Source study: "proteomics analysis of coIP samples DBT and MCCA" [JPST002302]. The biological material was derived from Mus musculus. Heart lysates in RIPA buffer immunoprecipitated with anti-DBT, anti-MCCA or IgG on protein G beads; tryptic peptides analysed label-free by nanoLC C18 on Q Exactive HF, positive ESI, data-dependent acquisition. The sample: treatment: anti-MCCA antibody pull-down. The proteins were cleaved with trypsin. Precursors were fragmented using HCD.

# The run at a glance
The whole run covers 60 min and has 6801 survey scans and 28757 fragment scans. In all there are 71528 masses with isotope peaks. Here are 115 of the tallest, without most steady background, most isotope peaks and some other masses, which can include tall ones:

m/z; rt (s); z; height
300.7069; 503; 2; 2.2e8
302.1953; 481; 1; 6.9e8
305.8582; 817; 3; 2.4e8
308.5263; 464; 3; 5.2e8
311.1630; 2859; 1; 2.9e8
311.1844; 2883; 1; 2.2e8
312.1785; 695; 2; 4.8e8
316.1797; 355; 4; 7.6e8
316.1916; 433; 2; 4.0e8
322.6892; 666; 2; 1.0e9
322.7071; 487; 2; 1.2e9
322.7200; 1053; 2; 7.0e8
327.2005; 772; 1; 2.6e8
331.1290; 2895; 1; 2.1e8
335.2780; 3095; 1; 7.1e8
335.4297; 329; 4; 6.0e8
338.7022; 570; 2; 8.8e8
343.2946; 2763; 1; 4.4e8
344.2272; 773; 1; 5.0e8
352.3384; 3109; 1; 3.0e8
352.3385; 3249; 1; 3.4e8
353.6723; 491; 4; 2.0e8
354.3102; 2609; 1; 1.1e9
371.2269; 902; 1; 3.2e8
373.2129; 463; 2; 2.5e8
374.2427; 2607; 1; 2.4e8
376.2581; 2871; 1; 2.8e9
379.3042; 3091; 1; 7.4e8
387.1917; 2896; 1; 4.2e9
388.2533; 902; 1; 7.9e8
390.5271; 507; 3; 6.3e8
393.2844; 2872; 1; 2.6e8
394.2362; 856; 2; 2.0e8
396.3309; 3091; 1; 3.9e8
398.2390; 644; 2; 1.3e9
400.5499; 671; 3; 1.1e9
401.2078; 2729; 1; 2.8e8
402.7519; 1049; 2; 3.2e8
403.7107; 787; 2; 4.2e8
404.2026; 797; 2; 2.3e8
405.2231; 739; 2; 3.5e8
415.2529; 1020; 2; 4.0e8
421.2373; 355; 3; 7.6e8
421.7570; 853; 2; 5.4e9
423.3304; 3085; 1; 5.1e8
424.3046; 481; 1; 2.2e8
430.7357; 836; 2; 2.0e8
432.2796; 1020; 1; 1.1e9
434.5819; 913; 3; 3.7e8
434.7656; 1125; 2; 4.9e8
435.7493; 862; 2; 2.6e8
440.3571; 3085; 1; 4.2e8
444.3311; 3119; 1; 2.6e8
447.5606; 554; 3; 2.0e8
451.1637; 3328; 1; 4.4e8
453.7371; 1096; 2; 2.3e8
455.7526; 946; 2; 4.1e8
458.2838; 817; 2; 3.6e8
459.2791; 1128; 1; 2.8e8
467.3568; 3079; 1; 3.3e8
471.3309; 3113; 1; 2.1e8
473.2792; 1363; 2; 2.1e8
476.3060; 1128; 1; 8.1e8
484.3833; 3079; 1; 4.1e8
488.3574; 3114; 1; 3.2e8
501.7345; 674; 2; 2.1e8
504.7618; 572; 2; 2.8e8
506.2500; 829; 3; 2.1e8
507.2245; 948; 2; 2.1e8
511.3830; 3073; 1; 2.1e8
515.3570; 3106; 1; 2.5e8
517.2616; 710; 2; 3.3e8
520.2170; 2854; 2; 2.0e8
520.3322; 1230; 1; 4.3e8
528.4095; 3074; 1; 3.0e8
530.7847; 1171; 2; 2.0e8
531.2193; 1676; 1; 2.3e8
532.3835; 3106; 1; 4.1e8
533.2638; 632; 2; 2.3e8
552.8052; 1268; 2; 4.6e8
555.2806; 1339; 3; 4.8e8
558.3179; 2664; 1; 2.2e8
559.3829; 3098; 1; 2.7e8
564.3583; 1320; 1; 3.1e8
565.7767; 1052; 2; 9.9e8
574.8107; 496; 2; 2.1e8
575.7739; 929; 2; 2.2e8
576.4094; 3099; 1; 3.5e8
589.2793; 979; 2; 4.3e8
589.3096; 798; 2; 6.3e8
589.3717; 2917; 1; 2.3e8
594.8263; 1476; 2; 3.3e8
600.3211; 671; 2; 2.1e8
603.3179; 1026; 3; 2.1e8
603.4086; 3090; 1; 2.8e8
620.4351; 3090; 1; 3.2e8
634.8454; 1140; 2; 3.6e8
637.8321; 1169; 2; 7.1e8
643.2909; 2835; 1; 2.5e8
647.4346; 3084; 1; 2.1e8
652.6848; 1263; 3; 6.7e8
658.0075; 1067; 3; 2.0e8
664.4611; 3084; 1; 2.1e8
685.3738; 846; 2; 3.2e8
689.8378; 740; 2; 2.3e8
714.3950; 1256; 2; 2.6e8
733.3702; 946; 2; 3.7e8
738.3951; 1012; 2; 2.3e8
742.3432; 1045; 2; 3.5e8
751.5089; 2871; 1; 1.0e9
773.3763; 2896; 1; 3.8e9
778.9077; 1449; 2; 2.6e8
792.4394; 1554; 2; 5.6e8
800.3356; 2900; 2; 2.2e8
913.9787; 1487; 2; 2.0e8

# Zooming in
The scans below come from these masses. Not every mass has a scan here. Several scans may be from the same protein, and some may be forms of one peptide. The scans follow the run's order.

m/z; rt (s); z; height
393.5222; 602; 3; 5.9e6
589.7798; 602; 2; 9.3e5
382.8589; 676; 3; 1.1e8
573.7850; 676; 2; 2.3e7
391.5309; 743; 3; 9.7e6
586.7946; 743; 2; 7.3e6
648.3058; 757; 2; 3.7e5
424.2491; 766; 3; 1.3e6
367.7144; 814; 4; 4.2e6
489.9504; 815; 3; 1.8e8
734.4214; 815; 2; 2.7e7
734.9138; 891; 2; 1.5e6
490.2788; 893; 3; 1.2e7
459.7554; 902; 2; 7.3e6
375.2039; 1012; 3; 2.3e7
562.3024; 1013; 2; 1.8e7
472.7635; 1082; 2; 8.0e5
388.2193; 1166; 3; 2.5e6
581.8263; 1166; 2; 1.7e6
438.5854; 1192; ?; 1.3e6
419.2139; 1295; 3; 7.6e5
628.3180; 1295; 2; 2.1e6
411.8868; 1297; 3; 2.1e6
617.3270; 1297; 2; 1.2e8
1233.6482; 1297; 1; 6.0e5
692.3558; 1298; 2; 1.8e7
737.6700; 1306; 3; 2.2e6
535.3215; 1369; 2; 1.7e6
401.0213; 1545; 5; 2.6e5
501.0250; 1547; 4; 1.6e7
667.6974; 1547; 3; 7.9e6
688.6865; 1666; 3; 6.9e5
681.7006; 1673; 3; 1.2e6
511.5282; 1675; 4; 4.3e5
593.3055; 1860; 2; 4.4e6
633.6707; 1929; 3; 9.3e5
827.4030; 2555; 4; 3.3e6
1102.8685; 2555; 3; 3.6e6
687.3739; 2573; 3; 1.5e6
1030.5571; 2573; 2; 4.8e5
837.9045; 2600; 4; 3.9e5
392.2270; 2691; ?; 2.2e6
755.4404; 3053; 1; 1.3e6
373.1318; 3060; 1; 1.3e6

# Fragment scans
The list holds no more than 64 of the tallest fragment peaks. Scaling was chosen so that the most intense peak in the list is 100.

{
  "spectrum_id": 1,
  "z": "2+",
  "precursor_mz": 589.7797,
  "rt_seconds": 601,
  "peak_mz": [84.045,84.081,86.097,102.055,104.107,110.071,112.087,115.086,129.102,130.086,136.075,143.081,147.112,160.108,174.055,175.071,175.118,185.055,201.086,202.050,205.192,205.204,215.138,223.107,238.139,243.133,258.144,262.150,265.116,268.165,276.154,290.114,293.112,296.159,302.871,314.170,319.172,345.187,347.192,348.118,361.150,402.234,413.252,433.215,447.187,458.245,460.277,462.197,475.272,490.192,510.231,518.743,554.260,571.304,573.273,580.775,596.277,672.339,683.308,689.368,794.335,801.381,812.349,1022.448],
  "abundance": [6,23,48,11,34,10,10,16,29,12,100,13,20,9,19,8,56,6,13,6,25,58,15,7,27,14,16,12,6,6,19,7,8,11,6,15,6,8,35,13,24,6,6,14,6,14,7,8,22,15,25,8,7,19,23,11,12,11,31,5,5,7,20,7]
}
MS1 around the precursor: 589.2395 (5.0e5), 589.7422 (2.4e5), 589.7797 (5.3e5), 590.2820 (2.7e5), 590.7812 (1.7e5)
Best match: AAW(diox)EVDSGRR
P(correct): 90%
From: Medium-chain specific acyl-CoA dehydrogenase, mitochondrial (Acadm, P45952)
Interpreted peaks: 175.12 (y1) | 475.27 (y4) | 689.37 (y6) | 345.19 (y6²⁺) | 518.74 (y8²⁺) | 554.26 (y9²⁺) | 143.08 (b2) | 361.15 (b3) | 490.19 (b4) | 458.25 (y4-NH3) | 573.27 (y5-NH3) | 672.34 (y6-NH3) | 801.38 (y7-NH3) | 510.23 (y8-NH3²⁺) | 115.09 (a2) | 462.20 (a4) | 580.78 (precursor-H2O²⁺) | 447.19 (int. W(diox)EV) | 84.05 (imm(E-H2O)) | 102.06 (imm(E)) | 112.09 (imm(R-NH3))

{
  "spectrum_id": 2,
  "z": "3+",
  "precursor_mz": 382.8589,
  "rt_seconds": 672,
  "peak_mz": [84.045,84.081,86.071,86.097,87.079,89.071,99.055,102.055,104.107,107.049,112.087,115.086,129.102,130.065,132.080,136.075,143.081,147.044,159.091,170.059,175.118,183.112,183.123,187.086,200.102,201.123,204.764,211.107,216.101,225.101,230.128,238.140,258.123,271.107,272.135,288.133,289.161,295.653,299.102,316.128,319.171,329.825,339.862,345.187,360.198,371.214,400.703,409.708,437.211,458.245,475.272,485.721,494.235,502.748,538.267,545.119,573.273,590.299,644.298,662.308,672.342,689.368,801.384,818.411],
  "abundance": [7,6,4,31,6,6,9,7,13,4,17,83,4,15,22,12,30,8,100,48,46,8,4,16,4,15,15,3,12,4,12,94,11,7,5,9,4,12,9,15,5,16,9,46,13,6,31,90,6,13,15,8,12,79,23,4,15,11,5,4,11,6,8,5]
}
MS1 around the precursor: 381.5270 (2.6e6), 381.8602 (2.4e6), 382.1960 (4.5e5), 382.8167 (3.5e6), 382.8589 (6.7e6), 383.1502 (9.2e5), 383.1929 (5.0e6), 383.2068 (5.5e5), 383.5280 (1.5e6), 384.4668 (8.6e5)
Compared with scan 1, this peptide measures about 31.99 Da lighter. Shared peaks include scan 1's b2, y1, y4, y6 and y6²⁺. Moved by the same mass, divided by the ion's charge: scan 1's y8²⁺ to 502.75, y9²⁺ to 538.27.
Best match: AAWEVDSGRR
P(correct): 99%
From: Medium-chain specific acyl-CoA dehydrogenase, mitochondrial (Acadm, P45952)
Interpreted peaks: 175.12 (y1) | 475.27 (y4) | 238.14 (y4²⁺) | 590.30 (y5) | 295.65 (y5²⁺) | 689.37 (y6) | 345.19 (y6²⁺) | 818.41 (y7) | 409.71 (y7²⁺) | 502.75 (y8²⁺) | 538.27 (y9²⁺) | 143.08 (b2) | 371.21 (y3-NH3) | 458.25 (y4-NH3) | 573.27 (y5-NH3) | 672.34 (y6-NH3) | 801.38 (y7-NH3) | 400.70 (y7-H2O²⁺) | 494.24 (y8-NH3²⁺) | 115.09 (a2) | 230.13 (int. AW-CO) | 258.12 (int. AW) | 288.13 (int. WE-CO) | 316.13 (int. WE) | 84.05 (imm(E-H2O)) | 102.06 (imm(E)) | 112.09 (imm(R-NH3)) | 159.09 (imm(W))

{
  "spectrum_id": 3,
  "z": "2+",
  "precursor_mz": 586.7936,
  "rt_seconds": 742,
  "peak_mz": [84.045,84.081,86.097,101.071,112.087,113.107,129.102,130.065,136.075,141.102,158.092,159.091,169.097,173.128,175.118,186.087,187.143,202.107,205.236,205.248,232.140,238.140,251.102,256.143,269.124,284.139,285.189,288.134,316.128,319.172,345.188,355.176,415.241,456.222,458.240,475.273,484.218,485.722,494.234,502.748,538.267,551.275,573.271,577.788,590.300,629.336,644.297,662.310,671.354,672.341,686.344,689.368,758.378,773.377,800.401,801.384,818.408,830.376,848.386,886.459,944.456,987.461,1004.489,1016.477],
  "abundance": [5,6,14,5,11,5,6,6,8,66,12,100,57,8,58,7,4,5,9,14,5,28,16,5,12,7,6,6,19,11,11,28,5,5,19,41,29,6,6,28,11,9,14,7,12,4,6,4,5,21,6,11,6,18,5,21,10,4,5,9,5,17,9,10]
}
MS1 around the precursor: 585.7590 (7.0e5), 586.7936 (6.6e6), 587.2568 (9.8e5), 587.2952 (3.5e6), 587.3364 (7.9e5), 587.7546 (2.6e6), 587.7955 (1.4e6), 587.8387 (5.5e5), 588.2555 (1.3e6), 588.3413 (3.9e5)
Relative to scan 2, the neutral mass is about 26.02 Da heavier. The peaks in common include that scan's y1, y4, y5, y6, y6²⁺, y7, y8²⁺ and y9²⁺. Shifted by that mass: that scan's b2 to 169.10.
Best match: (+26)-AAWEVDSGRR
P(correct): 90%
From: Medium-chain specific acyl-CoA dehydrogenase, mitochondrial (Acadm, P45952)
Interpreted peaks: 175.12 (y1) | 475.27 (y4) | 590.30 (y5) | 689.37 (y6) | 345.19 (y6²⁺) | 818.41 (y7) | 1004.49 (y8) | 502.75 (y8²⁺) | 538.27 (y9²⁺) | 169.10 (b2) | 355.18 (b3) | 484.22 (b4) | 158.09 (y1-NH3) | 573.27 (y5-NH3) | 671.35 (y6-H2O) | 672.34 (y6-NH3) | 800.40 (y7-H2O) | 801.38 (y7-NH3) | 987.46 (y8-NH3) | 494.23 (y8-NH3²⁺) | 141.10 (a2) | 456.22 (a4) | 577.79 (precursor-H2O²⁺) | 288.13 (int. WE-CO) | 316.13 (int. WE) | 84.05 (imm(E-H2O)) | 112.09 (imm(R-NH3)) | 159.09 (imm(W))

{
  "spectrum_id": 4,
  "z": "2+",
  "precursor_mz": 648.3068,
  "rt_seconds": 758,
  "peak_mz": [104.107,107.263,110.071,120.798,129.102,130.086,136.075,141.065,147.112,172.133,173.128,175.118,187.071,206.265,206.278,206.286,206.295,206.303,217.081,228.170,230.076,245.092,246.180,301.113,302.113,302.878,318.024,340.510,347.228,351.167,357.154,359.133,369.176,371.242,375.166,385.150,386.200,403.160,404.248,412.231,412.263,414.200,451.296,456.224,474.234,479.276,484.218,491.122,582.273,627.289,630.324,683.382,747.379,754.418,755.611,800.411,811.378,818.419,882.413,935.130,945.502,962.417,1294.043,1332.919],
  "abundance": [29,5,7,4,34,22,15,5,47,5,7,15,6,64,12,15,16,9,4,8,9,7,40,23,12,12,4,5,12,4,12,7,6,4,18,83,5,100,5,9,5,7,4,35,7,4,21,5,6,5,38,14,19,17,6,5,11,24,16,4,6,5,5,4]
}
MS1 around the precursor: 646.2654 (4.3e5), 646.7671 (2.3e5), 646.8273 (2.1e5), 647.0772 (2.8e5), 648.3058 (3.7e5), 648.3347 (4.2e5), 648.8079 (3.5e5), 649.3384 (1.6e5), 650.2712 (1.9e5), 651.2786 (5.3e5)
Best match: ADNLATQM(diox)LMR
P(correct): 25%
Next best: ADNLATQMLM(diox)R [15%]
From: Sarcalumenin (Srl, Q7TQ48), if the peptide is right
Interpreted peaks (first sequence): 175.12 (y1) | 582.27 (y4) | 811.38 (y6) | 882.41 (y7) | 187.07 (b2) | 301.11 (b3) | 414.20 (b4) | 386.20 (a4)

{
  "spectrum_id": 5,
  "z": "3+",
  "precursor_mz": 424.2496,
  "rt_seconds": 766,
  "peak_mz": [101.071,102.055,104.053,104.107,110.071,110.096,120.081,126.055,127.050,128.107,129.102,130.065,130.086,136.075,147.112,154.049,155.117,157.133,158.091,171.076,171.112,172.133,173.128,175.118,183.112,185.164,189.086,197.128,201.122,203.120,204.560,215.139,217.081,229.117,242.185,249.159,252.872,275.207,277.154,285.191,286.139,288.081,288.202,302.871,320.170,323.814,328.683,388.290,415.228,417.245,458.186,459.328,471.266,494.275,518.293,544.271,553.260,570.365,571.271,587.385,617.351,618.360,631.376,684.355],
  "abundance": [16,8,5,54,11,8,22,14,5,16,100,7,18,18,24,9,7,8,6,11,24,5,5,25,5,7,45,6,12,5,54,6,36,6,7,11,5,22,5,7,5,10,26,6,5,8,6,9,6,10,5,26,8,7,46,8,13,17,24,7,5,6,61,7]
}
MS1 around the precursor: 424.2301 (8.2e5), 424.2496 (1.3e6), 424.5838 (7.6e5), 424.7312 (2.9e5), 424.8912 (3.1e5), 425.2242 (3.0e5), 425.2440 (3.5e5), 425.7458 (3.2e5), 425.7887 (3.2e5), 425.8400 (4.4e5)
Best match: (ac)-LKGDDLQAIKK
P(correct): 90%
From: Heterogeneous nuclear ribonucleoproteins C1/C2 (Hnrnpc, Q9Z204)
Interpreted peaks: 147.11 (y1) | 275.21 (y2) | 388.29 (y3) | 459.33 (y4) | 587.39 (y5) | 494.28 (y9²⁺) | 171.11 (b3²⁺) | 571.27 (b5) | 286.14 (b5²⁺) | 684.36 (b6) | 129.10 (y1-H2O) | 130.09 (y1-NH3) | 570.37 (y5-NH3) | 553.26 (b5-H2O) | 128.11 (a1) | 288.08 (int. GDD) | 101.07 (imm(Q))

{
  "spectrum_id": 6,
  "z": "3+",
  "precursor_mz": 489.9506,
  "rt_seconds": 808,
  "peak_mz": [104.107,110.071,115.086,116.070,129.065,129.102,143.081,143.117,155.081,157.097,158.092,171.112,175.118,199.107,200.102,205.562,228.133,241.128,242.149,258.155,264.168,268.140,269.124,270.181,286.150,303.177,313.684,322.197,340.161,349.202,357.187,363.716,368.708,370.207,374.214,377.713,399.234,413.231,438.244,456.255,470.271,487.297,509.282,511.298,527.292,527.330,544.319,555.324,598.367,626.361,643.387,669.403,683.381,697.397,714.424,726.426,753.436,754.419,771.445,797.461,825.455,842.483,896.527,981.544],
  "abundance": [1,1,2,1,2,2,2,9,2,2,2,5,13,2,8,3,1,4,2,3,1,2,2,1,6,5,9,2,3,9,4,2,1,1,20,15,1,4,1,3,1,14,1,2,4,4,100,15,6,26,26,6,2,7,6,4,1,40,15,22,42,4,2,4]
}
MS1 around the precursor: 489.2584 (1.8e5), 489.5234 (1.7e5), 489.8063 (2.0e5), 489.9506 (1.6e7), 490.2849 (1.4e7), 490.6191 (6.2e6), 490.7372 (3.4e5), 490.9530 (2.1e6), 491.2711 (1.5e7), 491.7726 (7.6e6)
Best match: TRPTVAAGAVGLAQR
P(correct): 99%
From: Medium-chain specific acyl-CoA dehydrogenase, mitochondrial (Acadm, P45952)
Interpreted peaks: 175.12 (y1) | 303.18 (y2) | 374.21 (y3) | 487.30 (y4) | 544.32 (y5) | 643.39 (y6) | 322.20 (y6²⁺) | 714.42 (y7) | 771.45 (y8) | 842.48 (y9) | 258.16 (b2) | 456.26 (b4) | 555.32 (b5) | 626.36 (b6) | 313.68 (b6²⁺) | 697.40 (b7) | 349.20 (b7²⁺) | 754.42 (b8) | 377.71 (b8²⁺) | 825.46 (b9) | 413.23 (b9²⁺) | 981.54 (b11) | 158.09 (y1-NH3) | 286.15 (y2-NH3) | 357.19 (y3-NH3) | 470.27 (y4-NH3) | 527.29 (y5-NH3) | 241.13 (b2-NH3) | 438.24 (b4-H2O) | 368.71 (b8-H2O²⁺) | 527.33 (a5) | 598.37 (a6) | 669.40 (a7) | 726.43 (a8) | 797.46 (a9) | 115.09 (int. AA-CO) | 129.07 (int. AG) | 129.10 (int. VG-CO) | 143.08 (int. AA) | 143.12 (int. VA-CO) | 157.10 (int. VG) | 171.11 (int. VA) | 199.11 (int. PT) | 200.10 (int. AQ) | 228.13 (int. GAV) | 242.15 (int. VAA) | 270.18 (int. VGL) | 370.21 (int. GLAQ)

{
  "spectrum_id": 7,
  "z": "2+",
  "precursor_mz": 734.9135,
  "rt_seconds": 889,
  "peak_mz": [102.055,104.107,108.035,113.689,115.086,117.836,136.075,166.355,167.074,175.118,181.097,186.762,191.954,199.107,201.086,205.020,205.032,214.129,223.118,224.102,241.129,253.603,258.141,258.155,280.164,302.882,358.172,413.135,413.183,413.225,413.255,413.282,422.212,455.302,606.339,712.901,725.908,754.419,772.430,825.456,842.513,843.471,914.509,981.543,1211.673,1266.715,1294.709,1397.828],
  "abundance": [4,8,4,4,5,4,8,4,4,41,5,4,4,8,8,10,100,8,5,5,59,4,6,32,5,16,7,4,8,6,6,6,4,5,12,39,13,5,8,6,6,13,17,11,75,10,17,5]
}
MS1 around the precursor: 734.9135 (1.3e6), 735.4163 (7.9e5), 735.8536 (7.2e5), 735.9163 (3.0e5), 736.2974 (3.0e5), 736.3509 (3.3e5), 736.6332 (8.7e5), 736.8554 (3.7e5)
Relative to scan 6, the neutral mass is about 0.98 Da heavier. The peaks in common include that scan's b2, b8, b9, b11 and y1. Shifted by that mass: that scan's y8 to 772.43, y9 to 843.47.
Best match: TRPTVAAGAVGLAQ(deam)R
P(correct): 98%
From: Medium-chain specific acyl-CoA dehydrogenase, mitochondrial (Acadm, P45952)
Interpreted peaks: 175.12 (y1) | 772.43 (y8) | 843.47 (y9) | 914.51 (y10) | 1211.67 (y13) | 606.34 (y13²⁺) | 258.16 (b2) | 754.42 (b8) | 825.46 (b9) | 981.54 (b11) | 1294.71 (b14) | 358.17 (y3-NH3) | 241.13 (b2-NH3) | 1266.72 (a14) | 725.91 (precursor-H2O²⁺) | 181.10 (int. PT-H2O) | 199.11 (int. PT) | 201.09 (int. AQ(deam))

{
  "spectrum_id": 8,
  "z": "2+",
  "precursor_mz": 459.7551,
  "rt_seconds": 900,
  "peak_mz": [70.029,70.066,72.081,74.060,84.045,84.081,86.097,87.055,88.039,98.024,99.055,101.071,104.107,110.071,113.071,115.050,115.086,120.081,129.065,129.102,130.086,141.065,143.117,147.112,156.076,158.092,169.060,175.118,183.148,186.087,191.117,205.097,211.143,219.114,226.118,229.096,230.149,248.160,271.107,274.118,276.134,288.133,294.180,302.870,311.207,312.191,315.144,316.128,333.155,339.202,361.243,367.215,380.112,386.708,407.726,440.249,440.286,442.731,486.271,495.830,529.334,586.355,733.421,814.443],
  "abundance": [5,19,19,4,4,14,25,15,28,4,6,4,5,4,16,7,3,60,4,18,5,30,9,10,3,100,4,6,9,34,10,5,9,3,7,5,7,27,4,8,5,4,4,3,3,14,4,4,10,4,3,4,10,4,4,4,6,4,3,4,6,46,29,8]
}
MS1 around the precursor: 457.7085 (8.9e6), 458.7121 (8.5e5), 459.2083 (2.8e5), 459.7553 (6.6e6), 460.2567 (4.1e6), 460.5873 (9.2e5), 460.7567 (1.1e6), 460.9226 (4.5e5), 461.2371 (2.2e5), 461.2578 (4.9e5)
Best match: NAFGAPLTK
P(correct): 99%
From: Short-chain specific acyl-CoA dehydrogenase, mitochondrial (Acads, Q07417)
Interpreted peaks: 147.11 (y1) | 248.16 (y2) | 361.24 (y3) | 529.33 (y5) | 586.36 (y6) | 733.42 (y7) | 367.22 (y7²⁺) | 186.09 (b2) | 333.16 (b3) | 129.10 (y1-H2O) | 130.09 (y1-NH3) | 230.15 (y2-H2O) | 440.29 (y4-H2O) | 169.06 (b2-NH3) | 315.14 (b3-H2O) | 316.13 (b3-NH3) | 87.06 (a1) | 158.09 (a2) | 101.07 (int. GA-CO) | 129.07 (int. GA) | 183.15 (int. PL-CO) | 191.12 (int. AF-CO) | 205.10 (int. FG) | 211.14 (int. PL) | 219.11 (int. AF) | 226.12 (int. GAP) | 276.13 (int. AFG) | 294.18 (int. PLT-H2O) | 312.19 (int. PLT) | 339.20 (int. GAPL) | 70.07 (imm(P)) | 74.06 (imm(T)) | 84.08 (imm(K-NH3)) | 86.10 (imm(L/I)) | 120.08 (imm(F))

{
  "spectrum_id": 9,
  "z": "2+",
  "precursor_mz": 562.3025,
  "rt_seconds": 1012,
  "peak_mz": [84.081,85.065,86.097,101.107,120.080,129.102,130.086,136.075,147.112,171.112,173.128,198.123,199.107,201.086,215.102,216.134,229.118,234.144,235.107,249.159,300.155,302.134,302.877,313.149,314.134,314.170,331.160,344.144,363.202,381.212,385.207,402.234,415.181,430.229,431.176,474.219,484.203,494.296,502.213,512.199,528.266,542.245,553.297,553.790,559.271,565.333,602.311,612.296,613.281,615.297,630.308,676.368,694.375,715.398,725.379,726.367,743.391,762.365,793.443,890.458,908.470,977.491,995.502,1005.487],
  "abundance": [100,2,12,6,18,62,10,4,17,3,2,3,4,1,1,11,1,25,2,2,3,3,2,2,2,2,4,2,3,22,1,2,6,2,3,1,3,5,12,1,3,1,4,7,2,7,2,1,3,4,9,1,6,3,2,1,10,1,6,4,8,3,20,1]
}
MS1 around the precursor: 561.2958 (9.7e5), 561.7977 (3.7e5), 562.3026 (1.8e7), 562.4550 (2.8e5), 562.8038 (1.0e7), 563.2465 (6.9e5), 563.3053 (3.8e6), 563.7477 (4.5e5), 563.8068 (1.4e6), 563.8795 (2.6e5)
Best match: KSDVEAIFSK
P(correct): 99%
From: Heterogeneous nuclear ribonucleoproteins C1/C2 (Hnrnpc, Q9Z204)
Interpreted peaks: 147.11 (y1) | 234.14 (y2) | 381.21 (y3) | 494.30 (y4) | 565.33 (y5) | 694.38 (y6) | 793.44 (y7) | 908.47 (y8) | 995.50 (y9) | 216.13 (b2) | 331.16 (b3) | 430.23 (b4) | 559.27 (b5) | 630.31 (b6) | 743.39 (b7) | 890.46 (b8) | 977.49 (b9) | 129.10 (y1-H2O) | 130.09 (y1-NH3) | 363.20 (y3-H2O) | 676.37 (y6-H2O) | 198.12 (b2-H2O) | 199.11 (b2-NH3) | 313.15 (b3-H2O) | 314.13 (b3-NH3) | 542.25 (b5-NH3) | 612.30 (b6-H2O) | 613.28 (b6-NH3) | 725.38 (b7-H2O) | 726.37 (b7-NH3) | 101.11 (a1) | 402.23 (a4) | 602.31 (a6) | 715.40 (a7) | 553.30 (precursor-H2O²⁺) | 553.79 (precursor-NH3²⁺) | 201.09 (int. EA) | 215.10 (int. DV) | 229.12 (int. VE) | 235.11 (int. FS) | 300.16 (int. VEA) | 302.13 (int. SDV) | 314.17 (int. EAI) | 344.14 (int. DVE) | 415.18 (int. DVEA) | 431.18 (int. SDVE) | 84.08 (imm(K-NH3)) | 86.10 (imm(L/I)) | 120.08 (imm(F))

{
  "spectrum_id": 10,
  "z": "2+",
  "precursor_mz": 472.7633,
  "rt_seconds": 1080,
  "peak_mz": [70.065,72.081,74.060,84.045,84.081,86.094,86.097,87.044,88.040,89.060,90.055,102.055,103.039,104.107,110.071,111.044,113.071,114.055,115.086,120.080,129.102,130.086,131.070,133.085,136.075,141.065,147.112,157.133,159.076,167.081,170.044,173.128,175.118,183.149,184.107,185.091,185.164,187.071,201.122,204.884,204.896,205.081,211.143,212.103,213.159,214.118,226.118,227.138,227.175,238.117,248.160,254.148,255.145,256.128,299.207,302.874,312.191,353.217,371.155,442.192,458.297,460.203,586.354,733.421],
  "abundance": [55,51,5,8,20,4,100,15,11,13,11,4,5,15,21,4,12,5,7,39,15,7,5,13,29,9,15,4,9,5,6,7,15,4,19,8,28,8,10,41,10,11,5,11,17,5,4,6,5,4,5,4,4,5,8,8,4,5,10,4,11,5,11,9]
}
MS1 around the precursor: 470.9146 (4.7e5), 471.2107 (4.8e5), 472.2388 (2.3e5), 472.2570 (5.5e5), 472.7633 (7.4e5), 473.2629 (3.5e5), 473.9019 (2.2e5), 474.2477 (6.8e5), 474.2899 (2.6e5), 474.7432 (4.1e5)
Relative to scan 8, this peptide measures about 26.02 Da heavier. Recurring here: scan 8's y1, y2, y6 and y7. Shifted by that mass: scan 8's b2 to 212.10.
Best match: (+26)-NAFGAPLTK
P(correct): 70%
From: Short-chain specific acyl-CoA dehydrogenase, mitochondrial (Acads, Q07417), if the peptide is right
Interpreted peaks: 147.11 (y1) | 248.16 (y2) | 458.30 (y4) | 586.35 (y6) | 733.42 (y7) | 141.07 (b1) | 212.10 (b2) | 129.10 (y1-H2O) | 130.09 (y1-NH3) | 113.07 (a1) | 184.11 (a2) | 226.12 (int. GAP) | 312.19 (int. PLT) | 70.07 (imm(P)) | 74.06 (imm(T)) | 84.08 (imm(K-NH3)) | 86.10 (imm(L/I)) | 120.08 (imm(F))

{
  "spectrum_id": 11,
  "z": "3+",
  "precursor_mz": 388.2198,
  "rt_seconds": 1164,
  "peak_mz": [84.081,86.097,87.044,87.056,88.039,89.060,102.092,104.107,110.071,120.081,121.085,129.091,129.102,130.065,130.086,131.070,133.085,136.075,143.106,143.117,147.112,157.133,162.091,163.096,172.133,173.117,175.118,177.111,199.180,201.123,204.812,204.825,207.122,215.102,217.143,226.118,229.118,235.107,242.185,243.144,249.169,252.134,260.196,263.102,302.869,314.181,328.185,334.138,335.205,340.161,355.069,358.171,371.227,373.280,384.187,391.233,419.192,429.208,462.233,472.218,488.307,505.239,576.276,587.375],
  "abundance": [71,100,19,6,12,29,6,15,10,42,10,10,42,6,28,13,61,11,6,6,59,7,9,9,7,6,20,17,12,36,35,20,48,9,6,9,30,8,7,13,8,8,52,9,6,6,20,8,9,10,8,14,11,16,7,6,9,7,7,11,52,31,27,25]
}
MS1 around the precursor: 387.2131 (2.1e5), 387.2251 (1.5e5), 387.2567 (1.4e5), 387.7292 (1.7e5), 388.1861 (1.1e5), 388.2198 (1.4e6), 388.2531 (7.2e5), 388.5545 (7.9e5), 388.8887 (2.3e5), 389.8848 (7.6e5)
Best match: NKDFAVDIIK
P(correct): 99%
From: Inorganic pyrophosphatase (Ppa1, Q9D819)
Interpreted peaks: 147.11 (y1) | 260.20 (y2) | 373.28 (y3) | 488.31 (y4) | 587.38 (y5) | 243.14 (b2) | 358.17 (b3) | 505.24 (b4) | 576.28 (b5) | 129.10 (y1-H2O) | 130.09 (y1-NH3) | 242.19 (y2-H2O) | 226.12 (b2-NH3) | 340.16 (b3-H2O) | 87.06 (a1) | 328.19 (int. VDI) | 334.14 (int. DFA) | 462.23 (int. KDFA) | 84.08 (imm(K-NH3)) | 86.10 (imm(L/I)) | 88.04 (imm(D)) | 120.08 (imm(F)) | 121.09 (imm(F) 13C)

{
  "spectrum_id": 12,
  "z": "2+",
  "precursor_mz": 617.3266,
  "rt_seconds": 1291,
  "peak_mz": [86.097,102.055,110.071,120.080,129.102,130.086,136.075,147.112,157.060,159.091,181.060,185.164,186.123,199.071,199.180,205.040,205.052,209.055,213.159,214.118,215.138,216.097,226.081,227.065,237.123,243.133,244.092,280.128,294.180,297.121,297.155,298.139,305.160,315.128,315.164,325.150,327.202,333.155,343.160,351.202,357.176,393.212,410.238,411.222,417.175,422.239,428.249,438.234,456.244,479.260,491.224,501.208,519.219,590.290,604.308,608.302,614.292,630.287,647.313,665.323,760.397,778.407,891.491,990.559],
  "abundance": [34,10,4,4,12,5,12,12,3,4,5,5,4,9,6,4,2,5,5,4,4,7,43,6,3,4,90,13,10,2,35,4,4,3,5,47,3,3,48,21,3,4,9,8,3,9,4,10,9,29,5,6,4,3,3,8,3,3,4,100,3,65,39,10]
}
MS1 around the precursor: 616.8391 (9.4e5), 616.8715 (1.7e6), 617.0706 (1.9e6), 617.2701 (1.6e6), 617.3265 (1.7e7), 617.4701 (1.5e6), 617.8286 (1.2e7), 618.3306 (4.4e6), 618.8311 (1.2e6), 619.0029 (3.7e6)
Best match: ENVLIGEGAGFK
P(correct): 99%
From: Medium-chain specific acyl-CoA dehydrogenase, mitochondrial (Acadm, P45952)
Interpreted peaks: 147.11 (y1) | 294.18 (y2) | 351.20 (y3) | 422.24 (y4) | 479.26 (y5) | 608.30 (y6) | 665.32 (y7) | 778.41 (y8) | 891.49 (y9) | 990.56 (y10) | 244.09 (b2) | 343.16 (b3) | 456.24 (b4) | 129.10 (y1-H2O) | 130.09 (y1-NH3) | 590.29 (y6-H2O) | 647.31 (y7-H2O) | 760.40 (y8-H2O) | 226.08 (b2-H2O) | 227.07 (b2-NH3) | 325.15 (b3-H2O) | 438.23 (b4-H2O) | 102.06 (a1) | 216.10 (a2) | 315.16 (a3) | 428.25 (a4) | 185.16 (int. VL-CO) | 186.12 (int. NV-CO) | 213.16 (int. VL) | 214.12 (int. NV) | 315.13 (int. GEGA) | 327.20 (int. NVL) | 333.16 (int. GAGF) | 357.18 (int. IGEG) | 86.10 (imm(L/I)) | 120.08 (imm(F))

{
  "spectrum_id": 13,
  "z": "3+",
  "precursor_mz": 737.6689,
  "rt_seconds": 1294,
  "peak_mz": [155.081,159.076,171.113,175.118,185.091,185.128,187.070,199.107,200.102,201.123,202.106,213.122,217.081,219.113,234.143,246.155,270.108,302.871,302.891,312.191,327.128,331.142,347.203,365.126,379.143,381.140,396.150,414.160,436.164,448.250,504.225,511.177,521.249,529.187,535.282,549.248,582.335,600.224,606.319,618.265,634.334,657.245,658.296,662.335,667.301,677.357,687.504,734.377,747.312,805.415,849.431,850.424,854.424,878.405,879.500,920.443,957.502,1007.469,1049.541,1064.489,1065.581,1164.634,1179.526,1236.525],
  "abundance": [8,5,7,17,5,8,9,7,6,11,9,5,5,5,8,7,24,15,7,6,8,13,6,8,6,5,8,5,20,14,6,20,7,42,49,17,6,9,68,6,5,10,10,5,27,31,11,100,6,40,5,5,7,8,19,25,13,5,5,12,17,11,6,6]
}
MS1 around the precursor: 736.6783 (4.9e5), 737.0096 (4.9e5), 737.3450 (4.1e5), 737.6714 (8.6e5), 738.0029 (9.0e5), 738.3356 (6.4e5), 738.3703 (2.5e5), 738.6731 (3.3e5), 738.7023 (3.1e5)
Best match: IGC(cam)FALSEPGN(deam)GSDAGAASTTAR
P(correct): 98%
From: Short-chain specific acyl-CoA dehydrogenase, mitochondrial (Acads, Q07417)
Interpreted peaks: 175.12 (y1) | 246.16 (y2) | 347.20 (y3) | 448.25 (y4) | 535.28 (y5) | 606.32 (y6) | 677.36 (y7) | 734.38 (y8) | 805.42 (y9) | 920.44 (y10) | 1007.47 (y11) | 1064.49 (y12) | 1179.53 (y13) | 667.30 (y15²⁺) | 171.11 (b2) | 331.14 (b3) | 549.25 (b5) | 662.34 (b6) | 878.41 (b8) | 658.30 (y15-H2O²⁺) | 521.25 (a5) | 634.33 (a6) | 155.08 (int. PG) | 159.08 (int. AS) | 185.13 (int. AL) | 187.07 (int. DA) | 200.10 (int. AGA) | 201.12 (int. LS) | 217.08 (int. SE) | 219.11 (int. FA) | 270.11 (int. PGN(deam)) | 327.13 (int. PGN(deam)G) | 365.13 (int. GC(cam)F) | 379.14 (int. C(cam)FA) | 414.16 (int. PGN(deam)GS) | 436.16 (int. GC(cam)FA) | 529.19 (int. PGN(deam)GSD)

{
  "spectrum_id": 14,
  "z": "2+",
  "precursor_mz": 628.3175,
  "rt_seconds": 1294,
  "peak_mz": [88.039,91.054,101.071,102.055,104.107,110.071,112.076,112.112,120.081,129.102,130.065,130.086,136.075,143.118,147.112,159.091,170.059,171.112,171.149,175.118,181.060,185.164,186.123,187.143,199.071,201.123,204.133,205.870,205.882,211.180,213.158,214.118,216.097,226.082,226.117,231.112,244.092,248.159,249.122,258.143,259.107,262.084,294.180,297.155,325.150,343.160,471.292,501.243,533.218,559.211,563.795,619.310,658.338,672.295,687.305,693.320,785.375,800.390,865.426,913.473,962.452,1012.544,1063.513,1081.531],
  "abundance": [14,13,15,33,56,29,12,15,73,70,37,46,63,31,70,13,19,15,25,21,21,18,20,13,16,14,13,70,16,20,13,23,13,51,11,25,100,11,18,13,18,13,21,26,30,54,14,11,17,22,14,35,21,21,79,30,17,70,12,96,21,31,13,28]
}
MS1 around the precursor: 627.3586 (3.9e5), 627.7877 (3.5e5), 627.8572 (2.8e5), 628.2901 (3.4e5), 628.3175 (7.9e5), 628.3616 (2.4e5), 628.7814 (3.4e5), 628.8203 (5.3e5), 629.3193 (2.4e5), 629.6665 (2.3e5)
Compared with scan 12, the neutral mass is about 21.98 Da heavier. Recurring here: that scan's b2, b3, y1 and y2. Shifted by that mass: that scan's y7 to 687.31, y8 to 800.39, y9 to 913.47, y10 to 1012.54.
Best match: ENVLIGEGAGFK + a sodium ion in place of a proton (+21.982 Da) (site open)
P(correct): 90%
From: Medium-chain specific acyl-CoA dehydrogenase, mitochondrial (Acadm, P45952)
Interpreted peaks: 147.11 (y1) | 294.18 (y2) | 687.31 (y7) | 800.39 (y8) | 913.47 (y9) | 1012.54 (y10) | 563.80 (y11²⁺) | 244.09 (b2) | 343.16 (b3) | 962.45 (b10) | 129.10 (y1-H2O) | 130.09 (y1-NH3) | 226.08 (b2-H2O) | 325.15 (b3-H2O) | 102.06 (a1) | 216.10 (a2) | 619.31 (precursor-H2O²⁺) | 143.12 (int. IG-CO) | 171.11 (int. IG) | 185.16 (int. VL-CO) | 186.12 (int. NV-CO) | 213.16 (int. VL) | 214.12 (int. NV) | 120.08 (imm(F))

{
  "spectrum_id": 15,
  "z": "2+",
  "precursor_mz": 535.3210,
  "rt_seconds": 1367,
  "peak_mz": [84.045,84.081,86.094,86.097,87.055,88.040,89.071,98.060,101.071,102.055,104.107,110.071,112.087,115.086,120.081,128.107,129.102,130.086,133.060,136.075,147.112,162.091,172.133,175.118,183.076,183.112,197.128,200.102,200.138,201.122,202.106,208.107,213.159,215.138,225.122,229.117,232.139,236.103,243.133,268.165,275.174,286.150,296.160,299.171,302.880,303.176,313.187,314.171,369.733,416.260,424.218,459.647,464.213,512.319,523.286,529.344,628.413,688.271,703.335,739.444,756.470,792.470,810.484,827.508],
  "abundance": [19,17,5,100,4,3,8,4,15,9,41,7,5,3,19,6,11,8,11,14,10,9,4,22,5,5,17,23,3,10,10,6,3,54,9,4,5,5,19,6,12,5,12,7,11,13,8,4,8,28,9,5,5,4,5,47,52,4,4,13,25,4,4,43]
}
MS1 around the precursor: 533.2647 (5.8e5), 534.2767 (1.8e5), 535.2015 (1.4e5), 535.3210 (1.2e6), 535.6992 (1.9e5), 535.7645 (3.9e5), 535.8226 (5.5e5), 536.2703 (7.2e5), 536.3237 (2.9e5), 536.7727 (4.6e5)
Best match: ELAQVLLQR
P(correct): 99%
From: Methylmalonic aciduria type A homolog, mitochondrial (Mmaa, Q8C7H1)
Interpreted peaks: 175.12 (y1) | 303.18 (y2) | 416.26 (y3) | 529.34 (y4) | 628.41 (y5) | 756.47 (y6) | 827.51 (y7) | 243.13 (b2) | 314.17 (b3) | 286.15 (y2-NH3) | 512.32 (y4-NH3) | 739.44 (y6-NH3) | 810.48 (y7-NH3) | 225.12 (b2-H2O) | 296.16 (b3-H2O) | 424.22 (b4-H2O) | 523.29 (b5-H2O) | 102.06 (a1) | 215.14 (a2) | 200.10 (int. AQ) | 213.16 (int. VL) | 299.17 (int. AQV) | 313.19 (int. LAQ) | 84.05 (imm(E-H2O)) | 86.10 (imm(L/I)) | 101.07 (imm(Q)) | 112.09 (imm(R-NH3))

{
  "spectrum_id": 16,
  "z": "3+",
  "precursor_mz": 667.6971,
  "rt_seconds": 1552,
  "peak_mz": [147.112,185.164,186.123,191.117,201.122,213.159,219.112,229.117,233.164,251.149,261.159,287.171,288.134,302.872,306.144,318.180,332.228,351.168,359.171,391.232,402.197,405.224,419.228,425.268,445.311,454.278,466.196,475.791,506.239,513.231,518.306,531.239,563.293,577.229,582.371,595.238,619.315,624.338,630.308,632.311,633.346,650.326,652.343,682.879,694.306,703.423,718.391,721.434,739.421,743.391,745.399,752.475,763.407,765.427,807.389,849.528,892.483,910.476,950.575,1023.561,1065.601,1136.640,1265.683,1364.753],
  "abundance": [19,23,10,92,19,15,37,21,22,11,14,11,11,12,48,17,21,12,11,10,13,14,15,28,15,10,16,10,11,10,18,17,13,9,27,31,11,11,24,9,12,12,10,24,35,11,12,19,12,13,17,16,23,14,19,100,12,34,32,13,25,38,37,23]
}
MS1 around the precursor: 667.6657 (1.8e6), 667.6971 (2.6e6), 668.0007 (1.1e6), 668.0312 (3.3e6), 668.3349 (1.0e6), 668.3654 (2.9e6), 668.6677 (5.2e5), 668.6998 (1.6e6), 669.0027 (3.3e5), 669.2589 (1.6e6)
Best match: AFTGFIVEADTPGIHIGKK
P(correct): 99%
From: Medium-chain specific acyl-CoA dehydrogenase, mitochondrial (Acadm, P45952)
Interpreted peaks: 147.11 (y1) | 332.23 (y3) | 445.31 (y4) | 582.37 (y5) | 752.48 (y7) | 849.53 (y8) | 425.27 (y8²⁺) | 950.58 (y9) | 475.79 (y9²⁺) | 1065.60 (y10) | 1136.64 (y11) | 1265.68 (y12) | 633.35 (y12²⁺) | 1364.75 (y13) | 682.88 (y13²⁺) | 739.42 (y14²⁺) | 219.11 (b2) | 624.34 (y12-H2O²⁺) | 359.17 (b4-H2O) | 506.24 (b5-H2O) | 718.39 (b7-H2O) | 191.12 (a2) | 185.16 (int. IV-CO) | 186.12 (int. GK) | 201.12 (int. VE-CO) | 213.16 (int. IV) | 229.12 (int. VE) | 233.16 (int. FI-CO) | 251.15 (int. IH) | 261.16 (int. FI) | 288.13 (int. FTG-H2O) | 306.14 (int. FTG) | 318.18 (int. GFI) | 405.22 (int. PGIH) | 419.23 (int. TGFI) | 518.31 (int. PGIHI)

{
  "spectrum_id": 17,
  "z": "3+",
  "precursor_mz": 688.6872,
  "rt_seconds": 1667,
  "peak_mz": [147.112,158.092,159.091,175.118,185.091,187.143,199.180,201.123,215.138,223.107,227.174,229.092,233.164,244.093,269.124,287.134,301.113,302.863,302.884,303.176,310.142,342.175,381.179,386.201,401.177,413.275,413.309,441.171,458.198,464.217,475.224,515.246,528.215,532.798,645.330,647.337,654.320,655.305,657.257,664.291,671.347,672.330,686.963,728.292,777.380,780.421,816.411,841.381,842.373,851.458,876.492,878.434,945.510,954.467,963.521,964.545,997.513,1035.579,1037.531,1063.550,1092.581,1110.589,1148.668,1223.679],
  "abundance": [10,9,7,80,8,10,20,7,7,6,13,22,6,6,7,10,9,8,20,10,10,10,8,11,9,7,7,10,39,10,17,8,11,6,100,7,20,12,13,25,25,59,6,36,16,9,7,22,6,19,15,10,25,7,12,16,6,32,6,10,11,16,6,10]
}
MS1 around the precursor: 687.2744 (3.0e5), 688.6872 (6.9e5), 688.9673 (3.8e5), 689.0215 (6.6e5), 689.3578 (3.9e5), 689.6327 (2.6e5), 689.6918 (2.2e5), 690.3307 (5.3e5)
Best match: LLVEHQGVSFLLAEM(ox)AM(diox)K
P(correct): 90%
From: Medium-chain specific acyl-CoA dehydrogenase, mitochondrial (Acadm, P45952)
Interpreted peaks: 147.11 (y1) | 310.14 (y2) | 381.18 (y3) | 528.22 (y4) | 657.26 (y5) | 728.29 (y6) | 841.38 (y7) | 954.47 (y8) | 227.17 (b2) | 876.49 (b8) | 963.52 (b9) | 1110.59 (b10) | 1223.68 (b11) | 464.22 (y4-CH4SO) | 664.29 (y6-CH4SO) | 777.38 (y7-CH4SO) | 1037.53 (y9-CH4SO) | 945.51 (b9-H2O) | 1092.58 (b10-H2O) | 199.18 (a2)

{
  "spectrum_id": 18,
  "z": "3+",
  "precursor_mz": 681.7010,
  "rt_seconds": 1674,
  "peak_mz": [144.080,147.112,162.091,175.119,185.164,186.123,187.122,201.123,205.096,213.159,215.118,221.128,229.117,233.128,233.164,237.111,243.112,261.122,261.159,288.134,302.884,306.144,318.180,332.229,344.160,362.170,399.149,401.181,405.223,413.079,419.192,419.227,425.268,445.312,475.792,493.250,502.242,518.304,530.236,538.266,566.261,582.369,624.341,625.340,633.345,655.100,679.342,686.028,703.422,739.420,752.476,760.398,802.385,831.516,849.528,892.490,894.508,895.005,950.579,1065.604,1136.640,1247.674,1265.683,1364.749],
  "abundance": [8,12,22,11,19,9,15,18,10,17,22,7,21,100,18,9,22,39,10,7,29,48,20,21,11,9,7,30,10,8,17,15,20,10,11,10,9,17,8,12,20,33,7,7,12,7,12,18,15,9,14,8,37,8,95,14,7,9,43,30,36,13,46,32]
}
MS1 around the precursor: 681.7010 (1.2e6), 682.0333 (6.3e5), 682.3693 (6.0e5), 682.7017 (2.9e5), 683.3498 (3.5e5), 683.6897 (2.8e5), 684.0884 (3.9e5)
Against scan 16, this peptide measures about 42.01 Da heavier. The peaks in common include scan 16's y9, y9²⁺, y10, y11, y12, y12²⁺, y13 and y14²⁺. Shifted by that mass: scan 16's b2 to 261.12.
Best match: (ac)-AFTGFIVEADTPGIHIGKK
P(correct): 85%
From: Medium-chain specific acyl-CoA dehydrogenase, mitochondrial (Acadm, P45952)
Interpreted peaks: 147.11 (y1) | 332.23 (y3) | 445.31 (y4) | 582.37 (y5) | 752.48 (y7) | 849.53 (y8) | 425.27 (y8²⁺) | 950.58 (y9) | 475.79 (y9²⁺) | 1065.60 (y10) | 1136.64 (y11) | 1265.68 (y12) | 633.35 (y12²⁺) | 1364.75 (y13) | 739.42 (y14²⁺) | 261.12 (b2) | 362.17 (b3) | 419.19 (b4) | 566.26 (b5) | 679.34 (b6) | 1247.67 (y12-H2O) | 624.34 (y12-H2O²⁺) | 243.11 (b2-H2O) | 344.16 (b3-H2O) | 401.18 (b4-H2O) | 760.40 (b7-H2O) | 233.13 (a2) | 538.27 (a5) | 185.16 (int. IV-CO) | 186.12 (int. GK) | 201.12 (int. VE-CO) | 205.10 (int. GF) | 213.16 (int. IV) | 229.12 (int. VE) | 233.16 (int. FI-CO) | 261.16 (int. FI) | 288.13 (int. FTG-H2O) | 306.14 (int. FTG) | 318.18 (int. GFI) | 405.22 (int. PGIH) | 419.23 (int. TGFI) | 518.30 (int. PGIHI)

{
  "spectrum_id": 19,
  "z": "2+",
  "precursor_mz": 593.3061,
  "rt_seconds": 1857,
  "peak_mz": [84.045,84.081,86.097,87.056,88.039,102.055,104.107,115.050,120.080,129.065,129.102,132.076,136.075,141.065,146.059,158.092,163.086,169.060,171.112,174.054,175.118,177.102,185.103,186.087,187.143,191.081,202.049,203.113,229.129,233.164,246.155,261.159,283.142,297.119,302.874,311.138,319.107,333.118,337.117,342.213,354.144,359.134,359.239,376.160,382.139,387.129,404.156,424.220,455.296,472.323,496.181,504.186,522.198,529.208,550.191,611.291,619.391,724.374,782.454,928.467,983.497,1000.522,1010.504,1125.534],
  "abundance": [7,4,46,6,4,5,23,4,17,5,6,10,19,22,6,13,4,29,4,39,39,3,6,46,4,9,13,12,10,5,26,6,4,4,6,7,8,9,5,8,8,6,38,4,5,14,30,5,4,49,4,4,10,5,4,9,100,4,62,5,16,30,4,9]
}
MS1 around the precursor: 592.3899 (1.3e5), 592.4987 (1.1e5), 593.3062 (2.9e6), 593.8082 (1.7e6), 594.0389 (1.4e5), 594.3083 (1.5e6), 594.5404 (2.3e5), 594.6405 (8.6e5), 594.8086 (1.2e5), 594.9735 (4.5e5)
Best match: ANW(diox)YFLLAR
P(correct): 90%
From: Medium-chain specific acyl-CoA dehydrogenase, mitochondrial (Acadm, P45952)
Interpreted peaks: 175.12 (y1) | 246.16 (y2) | 359.24 (y3) | 472.32 (y4) | 619.39 (y5) | 782.45 (y6) | 1000.52 (y7) | 186.09 (b2) | 404.16 (b3) | 229.13 (y2-NH3) | 342.21 (y3-NH3) | 455.30 (y4-NH3) | 983.50 (y7-NH3) | 169.06 (b2-NH3) | 387.13 (b3-NH3) | 550.19 (b4-NH3) | 158.09 (a2) | 376.16 (a3) | 233.16 (int. FL-CO) | 261.16 (int. FL) | 283.14 (int. YF-CO) | 311.14 (int. YF) | 333.12 (int. NW(diox)) | 354.14 (int. W(diox)Y-CO) | 382.14 (int. W(diox)Y) | 424.22 (int. YFL) | 496.18 (int. NW(diox)Y) | 529.21 (int. W(diox)YF) | 86.10 (imm(L/I)) | 87.06 (imm(N)) | 120.08 (imm(F)) | 136.08 (imm(Y))

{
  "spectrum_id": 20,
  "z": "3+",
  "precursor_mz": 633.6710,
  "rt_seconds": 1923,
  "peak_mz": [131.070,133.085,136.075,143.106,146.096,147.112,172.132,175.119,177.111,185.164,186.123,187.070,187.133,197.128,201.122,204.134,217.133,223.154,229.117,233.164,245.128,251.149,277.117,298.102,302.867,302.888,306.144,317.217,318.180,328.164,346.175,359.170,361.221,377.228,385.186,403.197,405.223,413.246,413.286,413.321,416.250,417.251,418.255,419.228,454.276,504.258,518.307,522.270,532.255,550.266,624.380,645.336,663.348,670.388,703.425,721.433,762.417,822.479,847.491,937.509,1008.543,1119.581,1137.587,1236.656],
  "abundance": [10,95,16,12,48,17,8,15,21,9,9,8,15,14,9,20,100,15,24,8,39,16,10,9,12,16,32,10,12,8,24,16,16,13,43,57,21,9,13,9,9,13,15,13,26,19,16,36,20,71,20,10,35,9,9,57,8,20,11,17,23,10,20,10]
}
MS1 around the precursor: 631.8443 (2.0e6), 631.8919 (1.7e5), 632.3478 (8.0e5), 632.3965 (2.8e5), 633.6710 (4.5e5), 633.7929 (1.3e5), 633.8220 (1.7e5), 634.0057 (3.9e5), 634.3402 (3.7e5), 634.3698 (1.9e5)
Best match: (+26)-AFTGFIVEADTPGIHIGK
P(correct): 90%
From: Medium-chain specific acyl-CoA dehydrogenase, mitochondrial (Acadm, P45952)
Interpreted peaks: 147.11 (y1) | 204.13 (y2) | 317.22 (y3) | 454.28 (y4) | 624.38 (y6) | 721.43 (y7) | 361.22 (y7²⁺) | 822.48 (y8) | 937.51 (y9) | 1008.54 (y10) | 1137.59 (y11) | 1236.66 (y12) | 245.13 (b2) | 346.18 (b3) | 403.20 (b4) | 550.27 (b5) | 663.35 (b6) | 762.42 (b7) | 186.12 (y2-H2O) | 1119.58 (y11-H2O) | 328.16 (b3-H2O) | 385.19 (b4-H2O) | 532.26 (b5-H2O) | 645.34 (b6-H2O) | 217.13 (a2) | 318.18 (a3) | 522.27 (a5) | 187.07 (int. AD) | 201.12 (int. VE-CO) | 223.15 (int. IH-CO) | 229.12 (int. VE) | 251.15 (int. IH) | 306.14 (int. FTG) | 405.22 (int. PGIH) | 417.25 (int. GFIV) | 419.23 (int. TGFI) | 518.31 (int. PGIHI)

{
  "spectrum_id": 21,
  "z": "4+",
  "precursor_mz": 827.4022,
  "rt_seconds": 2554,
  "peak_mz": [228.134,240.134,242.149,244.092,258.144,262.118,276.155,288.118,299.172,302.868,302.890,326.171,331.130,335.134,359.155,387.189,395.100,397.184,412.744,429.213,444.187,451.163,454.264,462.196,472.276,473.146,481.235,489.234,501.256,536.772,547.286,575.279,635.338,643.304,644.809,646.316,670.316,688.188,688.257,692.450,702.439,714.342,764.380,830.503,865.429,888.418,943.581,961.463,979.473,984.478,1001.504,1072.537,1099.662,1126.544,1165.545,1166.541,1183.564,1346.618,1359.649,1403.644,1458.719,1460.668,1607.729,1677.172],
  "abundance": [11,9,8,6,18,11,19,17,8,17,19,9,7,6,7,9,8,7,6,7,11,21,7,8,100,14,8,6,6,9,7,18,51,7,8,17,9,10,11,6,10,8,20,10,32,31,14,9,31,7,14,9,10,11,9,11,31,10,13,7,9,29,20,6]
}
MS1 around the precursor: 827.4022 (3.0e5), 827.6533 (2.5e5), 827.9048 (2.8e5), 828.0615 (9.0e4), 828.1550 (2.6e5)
Best match: AFAGDIANQLATDAVQIFGGYGFNTEYPVEK
P(correct): 99%
From: Medium-chain specific acyl-CoA dehydrogenase, mitochondrial (Acadm, P45952)
Interpreted peaks: 276.16 (y2) | 472.28 (y4) | 635.34 (y5) | 764.38 (y6) | 865.43 (y7) | 979.47 (y8) | 1126.54 (y9) | 1183.56 (y10) | 1346.62 (y11) | 1403.64 (y12) | 1460.67 (y13) | 1607.73 (y14) | 462.20 (b5) | 575.28 (b6) | 646.32 (b7) | 888.42 (b9) | 1001.50 (b10) | 1072.54 (b11) | 1359.65 (b14) | 1458.72 (b15) | 258.14 (y2-H2O) | 454.26 (y4-H2O) | 961.46 (y8-H2O) | 481.24 (y8-H2O²⁺) | 1165.55 (y10-H2O) | 1166.54 (y10-NH3) | 444.19 (b5-H2O) | 984.48 (b10-NH3) | 547.29 (a6) | 228.13 (int. VQ) | 242.15 (int. QL) | 244.09 (int. AGD) | 262.12 (int. FN) | 288.12 (int. ATD) | 299.17 (int. IAN) | 326.17 (int. PVE) | 335.13 (int. GGYG) | 359.16 (int. ATDA) | 387.19 (int. TDAV) | 489.23 (int. EYPV)

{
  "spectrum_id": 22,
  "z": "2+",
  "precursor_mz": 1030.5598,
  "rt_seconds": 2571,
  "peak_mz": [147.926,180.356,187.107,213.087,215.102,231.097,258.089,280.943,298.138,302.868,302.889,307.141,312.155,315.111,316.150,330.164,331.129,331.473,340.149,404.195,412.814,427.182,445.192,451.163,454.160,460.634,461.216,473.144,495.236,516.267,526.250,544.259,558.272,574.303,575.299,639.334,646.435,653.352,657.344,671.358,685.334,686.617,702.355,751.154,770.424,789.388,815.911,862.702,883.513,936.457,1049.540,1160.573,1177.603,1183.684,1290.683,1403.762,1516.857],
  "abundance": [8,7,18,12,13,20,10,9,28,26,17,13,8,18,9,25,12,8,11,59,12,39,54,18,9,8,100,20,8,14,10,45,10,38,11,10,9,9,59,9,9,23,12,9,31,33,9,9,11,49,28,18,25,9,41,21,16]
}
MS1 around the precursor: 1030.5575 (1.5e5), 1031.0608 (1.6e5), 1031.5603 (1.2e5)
Best match: DVTEVLILQLFSQIGPC(cam)K
P(correct): 99%
From: Nucleolysin TIAR (Tial1, P70318)
Interpreted peaks: 307.14 (y2) | 404.20 (y3) | 461.22 (y4) | 574.30 (y5) | 702.36 (y6) | 789.39 (y7) | 936.46 (y8) | 1049.54 (y9) | 1177.60 (y10) | 1290.68 (y11) | 1403.76 (y12) | 1516.86 (y13) | 215.10 (b2) | 316.15 (b3) | 445.19 (b4) | 544.26 (b5) | 657.34 (b6) | 770.42 (b7) | 883.51 (b8) | 685.33 (y6-NH3) | 516.27 (y9-H2O²⁺) | 1160.57 (y10-NH3) | 298.14 (b3-H2O) | 427.18 (b4-H2O) | 526.25 (b5-H2O) | 639.33 (b6-H2O) | 187.11 (a2) | 213.09 (int. TE-H2O) | 231.10 (int. TE) | 258.09 (int. PC(cam)) | 312.16 (int. VTE-H2O) | 315.11 (int. GPC(cam)) | 330.16 (int. VTE)

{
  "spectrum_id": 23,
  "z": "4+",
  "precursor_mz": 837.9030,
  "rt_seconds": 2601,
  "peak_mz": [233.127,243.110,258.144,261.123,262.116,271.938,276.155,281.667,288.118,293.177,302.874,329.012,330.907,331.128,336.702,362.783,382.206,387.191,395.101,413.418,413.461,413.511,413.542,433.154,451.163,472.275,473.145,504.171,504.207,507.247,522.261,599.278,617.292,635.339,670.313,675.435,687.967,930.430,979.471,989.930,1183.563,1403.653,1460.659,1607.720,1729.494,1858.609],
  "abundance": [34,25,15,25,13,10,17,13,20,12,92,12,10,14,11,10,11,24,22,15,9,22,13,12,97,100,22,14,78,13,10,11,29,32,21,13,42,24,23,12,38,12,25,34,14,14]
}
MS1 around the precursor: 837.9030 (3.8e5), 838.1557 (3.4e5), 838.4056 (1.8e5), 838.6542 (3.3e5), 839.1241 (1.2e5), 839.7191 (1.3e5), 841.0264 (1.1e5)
Best match: (ac)-AFAGDIANQLATDAVQIFGGYGFNTEYPVEK
P(correct): 35%
From: Medium-chain specific acyl-CoA dehydrogenase, mitochondrial (Acadm, P45952), if the peptide is right
Interpreted peaks: 276.16 (y2) | 472.28 (y4) | 635.34 (y5) | 979.47 (y8) | 1183.56 (y10) | 1403.65 (y12) | 1460.66 (y13) | 1607.72 (y14) | 261.12 (b2) | 504.21 (b5) | 617.29 (b6) | 930.43 (b9) | 258.14 (y2-H2O) | 243.11 (b2-H2O) | 599.28 (b6-H2O) | 670.31 (b7-H2O) | 233.13 (a2) | 262.12 (int. FN) | 288.12 (int. ATD)

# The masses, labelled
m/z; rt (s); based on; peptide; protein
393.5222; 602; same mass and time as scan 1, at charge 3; AAW(diox)EVDSGRR; Acadm
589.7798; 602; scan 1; AAW(diox)EVDSGRR; Acadm
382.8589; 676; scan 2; AAWEVDSGRR; Acadm
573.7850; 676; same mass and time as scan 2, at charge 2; AAWEVDSGRR; Acadm
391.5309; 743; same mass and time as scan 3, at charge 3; (+26)-AAWEVDSGRR; Acadm
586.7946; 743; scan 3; (+26)-AAWEVDSGRR; Acadm
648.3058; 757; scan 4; ADNLATQM(diox)LMR (only a guess); Srl, if the peptide is right
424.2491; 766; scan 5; (ac)-LKGDDLQAIKK; Hnrnpc
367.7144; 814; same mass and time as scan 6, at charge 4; TRPTVAAGAVGLAQR; Acadm
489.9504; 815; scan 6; TRPTVAAGAVGLAQR; Acadm
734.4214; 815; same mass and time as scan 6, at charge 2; TRPTVAAGAVGLAQR; Acadm
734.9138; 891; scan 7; TRPTVAAGAVGLAQ(deam)R; Acadm
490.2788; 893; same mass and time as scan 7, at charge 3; TRPTVAAGAVGLAQ(deam)R; Acadm
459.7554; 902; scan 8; NAFGAPLTK; Acads
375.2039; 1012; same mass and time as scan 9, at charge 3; KSDVEAIFSK; Hnrnpc
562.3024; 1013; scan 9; KSDVEAIFSK; Hnrnpc
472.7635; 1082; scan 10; (+26)-NAFGAPLTK (uncertain); Acads, if the peptide is right
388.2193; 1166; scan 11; NKDFAVDIIK; Ppa1
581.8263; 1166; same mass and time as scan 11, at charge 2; NKDFAVDIIK; Ppa1
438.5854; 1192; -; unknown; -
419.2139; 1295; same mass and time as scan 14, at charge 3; ENVLIGEGAGFK + a sodium ion in place of a proton (+21.982 Da) (site open); Acadm
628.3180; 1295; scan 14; ENVLIGEGAGFK, carrying a sodium ion in place of a proton (+21.982 Da) at an undetermined site; Acadm
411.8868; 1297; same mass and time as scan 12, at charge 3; ENVLIGEGAGFK; Acadm
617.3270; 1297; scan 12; ENVLIGEGAGFK; Acadm
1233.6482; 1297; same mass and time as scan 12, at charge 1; ENVLIGEGAGFK; Acadm
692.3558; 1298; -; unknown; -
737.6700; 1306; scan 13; IGC(cam)FALSEPGN(deam)GSDAGAASTTAR; Acads
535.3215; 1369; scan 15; ELAQVLLQR; Mmaa
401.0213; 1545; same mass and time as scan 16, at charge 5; AFTGFIVEADTPGIHIGKK; Acadm
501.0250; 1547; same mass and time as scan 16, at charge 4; AFTGFIVEADTPGIHIGKK; Acadm
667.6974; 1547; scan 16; AFTGFIVEADTPGIHIGKK; Acadm
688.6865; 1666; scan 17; LLVEHQGVSFLLAEM(ox)AM(diox)K; Acadm
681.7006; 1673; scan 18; (ac)-AFTGFIVEADTPGIHIGKK; Acadm
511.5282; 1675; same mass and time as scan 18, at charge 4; (ac)-AFTGFIVEADTPGIHIGKK; Acadm
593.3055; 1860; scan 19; ANW(diox)YFLLAR; Acadm
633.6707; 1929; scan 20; (+26)-AFTGFIVEADTPGIHIGK; Acadm
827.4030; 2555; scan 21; AFAGDIANQLATDAVQIFGGYGFNTEYPVEK; Acadm
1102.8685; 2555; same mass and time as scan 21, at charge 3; AFAGDIANQLATDAVQIFGGYGFNTEYPVEK; Acadm
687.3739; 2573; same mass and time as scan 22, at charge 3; DVTEVLILQLFSQIGPC(cam)K; Tial1
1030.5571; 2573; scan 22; DVTEVLILQLFSQIGPC(cam)K; Tial1
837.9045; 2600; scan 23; (ac)-AFAGDIANQLATDAVQIFGGYGFNTEYPVEK (only a guess); Acadm, if the peptide is right
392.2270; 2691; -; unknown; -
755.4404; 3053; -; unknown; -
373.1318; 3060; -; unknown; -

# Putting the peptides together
- Scans 1, 2, 3, 6, 7, 12, 14, 16, 17, 18, 19, 20 and 21: 8 peptides of Medium-chain specific acyl-CoA dehydrogenase, mitochondrial (Acadm, P45952). These scans cover residues 198-206, 218-236, 260-271, 280-294, 312-329, 340-349 and 359-389 of its 421 residues. Scan 23 may belong here too.
- Scans 5 and 9: 2 peptides of Heterogeneous nuclear ribonucleoproteins C1/C2 (Hnrnpc, Q9Z204). These scans cover residues 30-39 and 189-199 of its 313 residues.
- Scans 8 and 13: 2 peptides of Short-chain specific acyl-CoA dehydrogenase, mitochondrial (Acads, Q07417). These scans cover residues 149-171 and 298-306 of its 412 residues. Scan 10 may belong here too.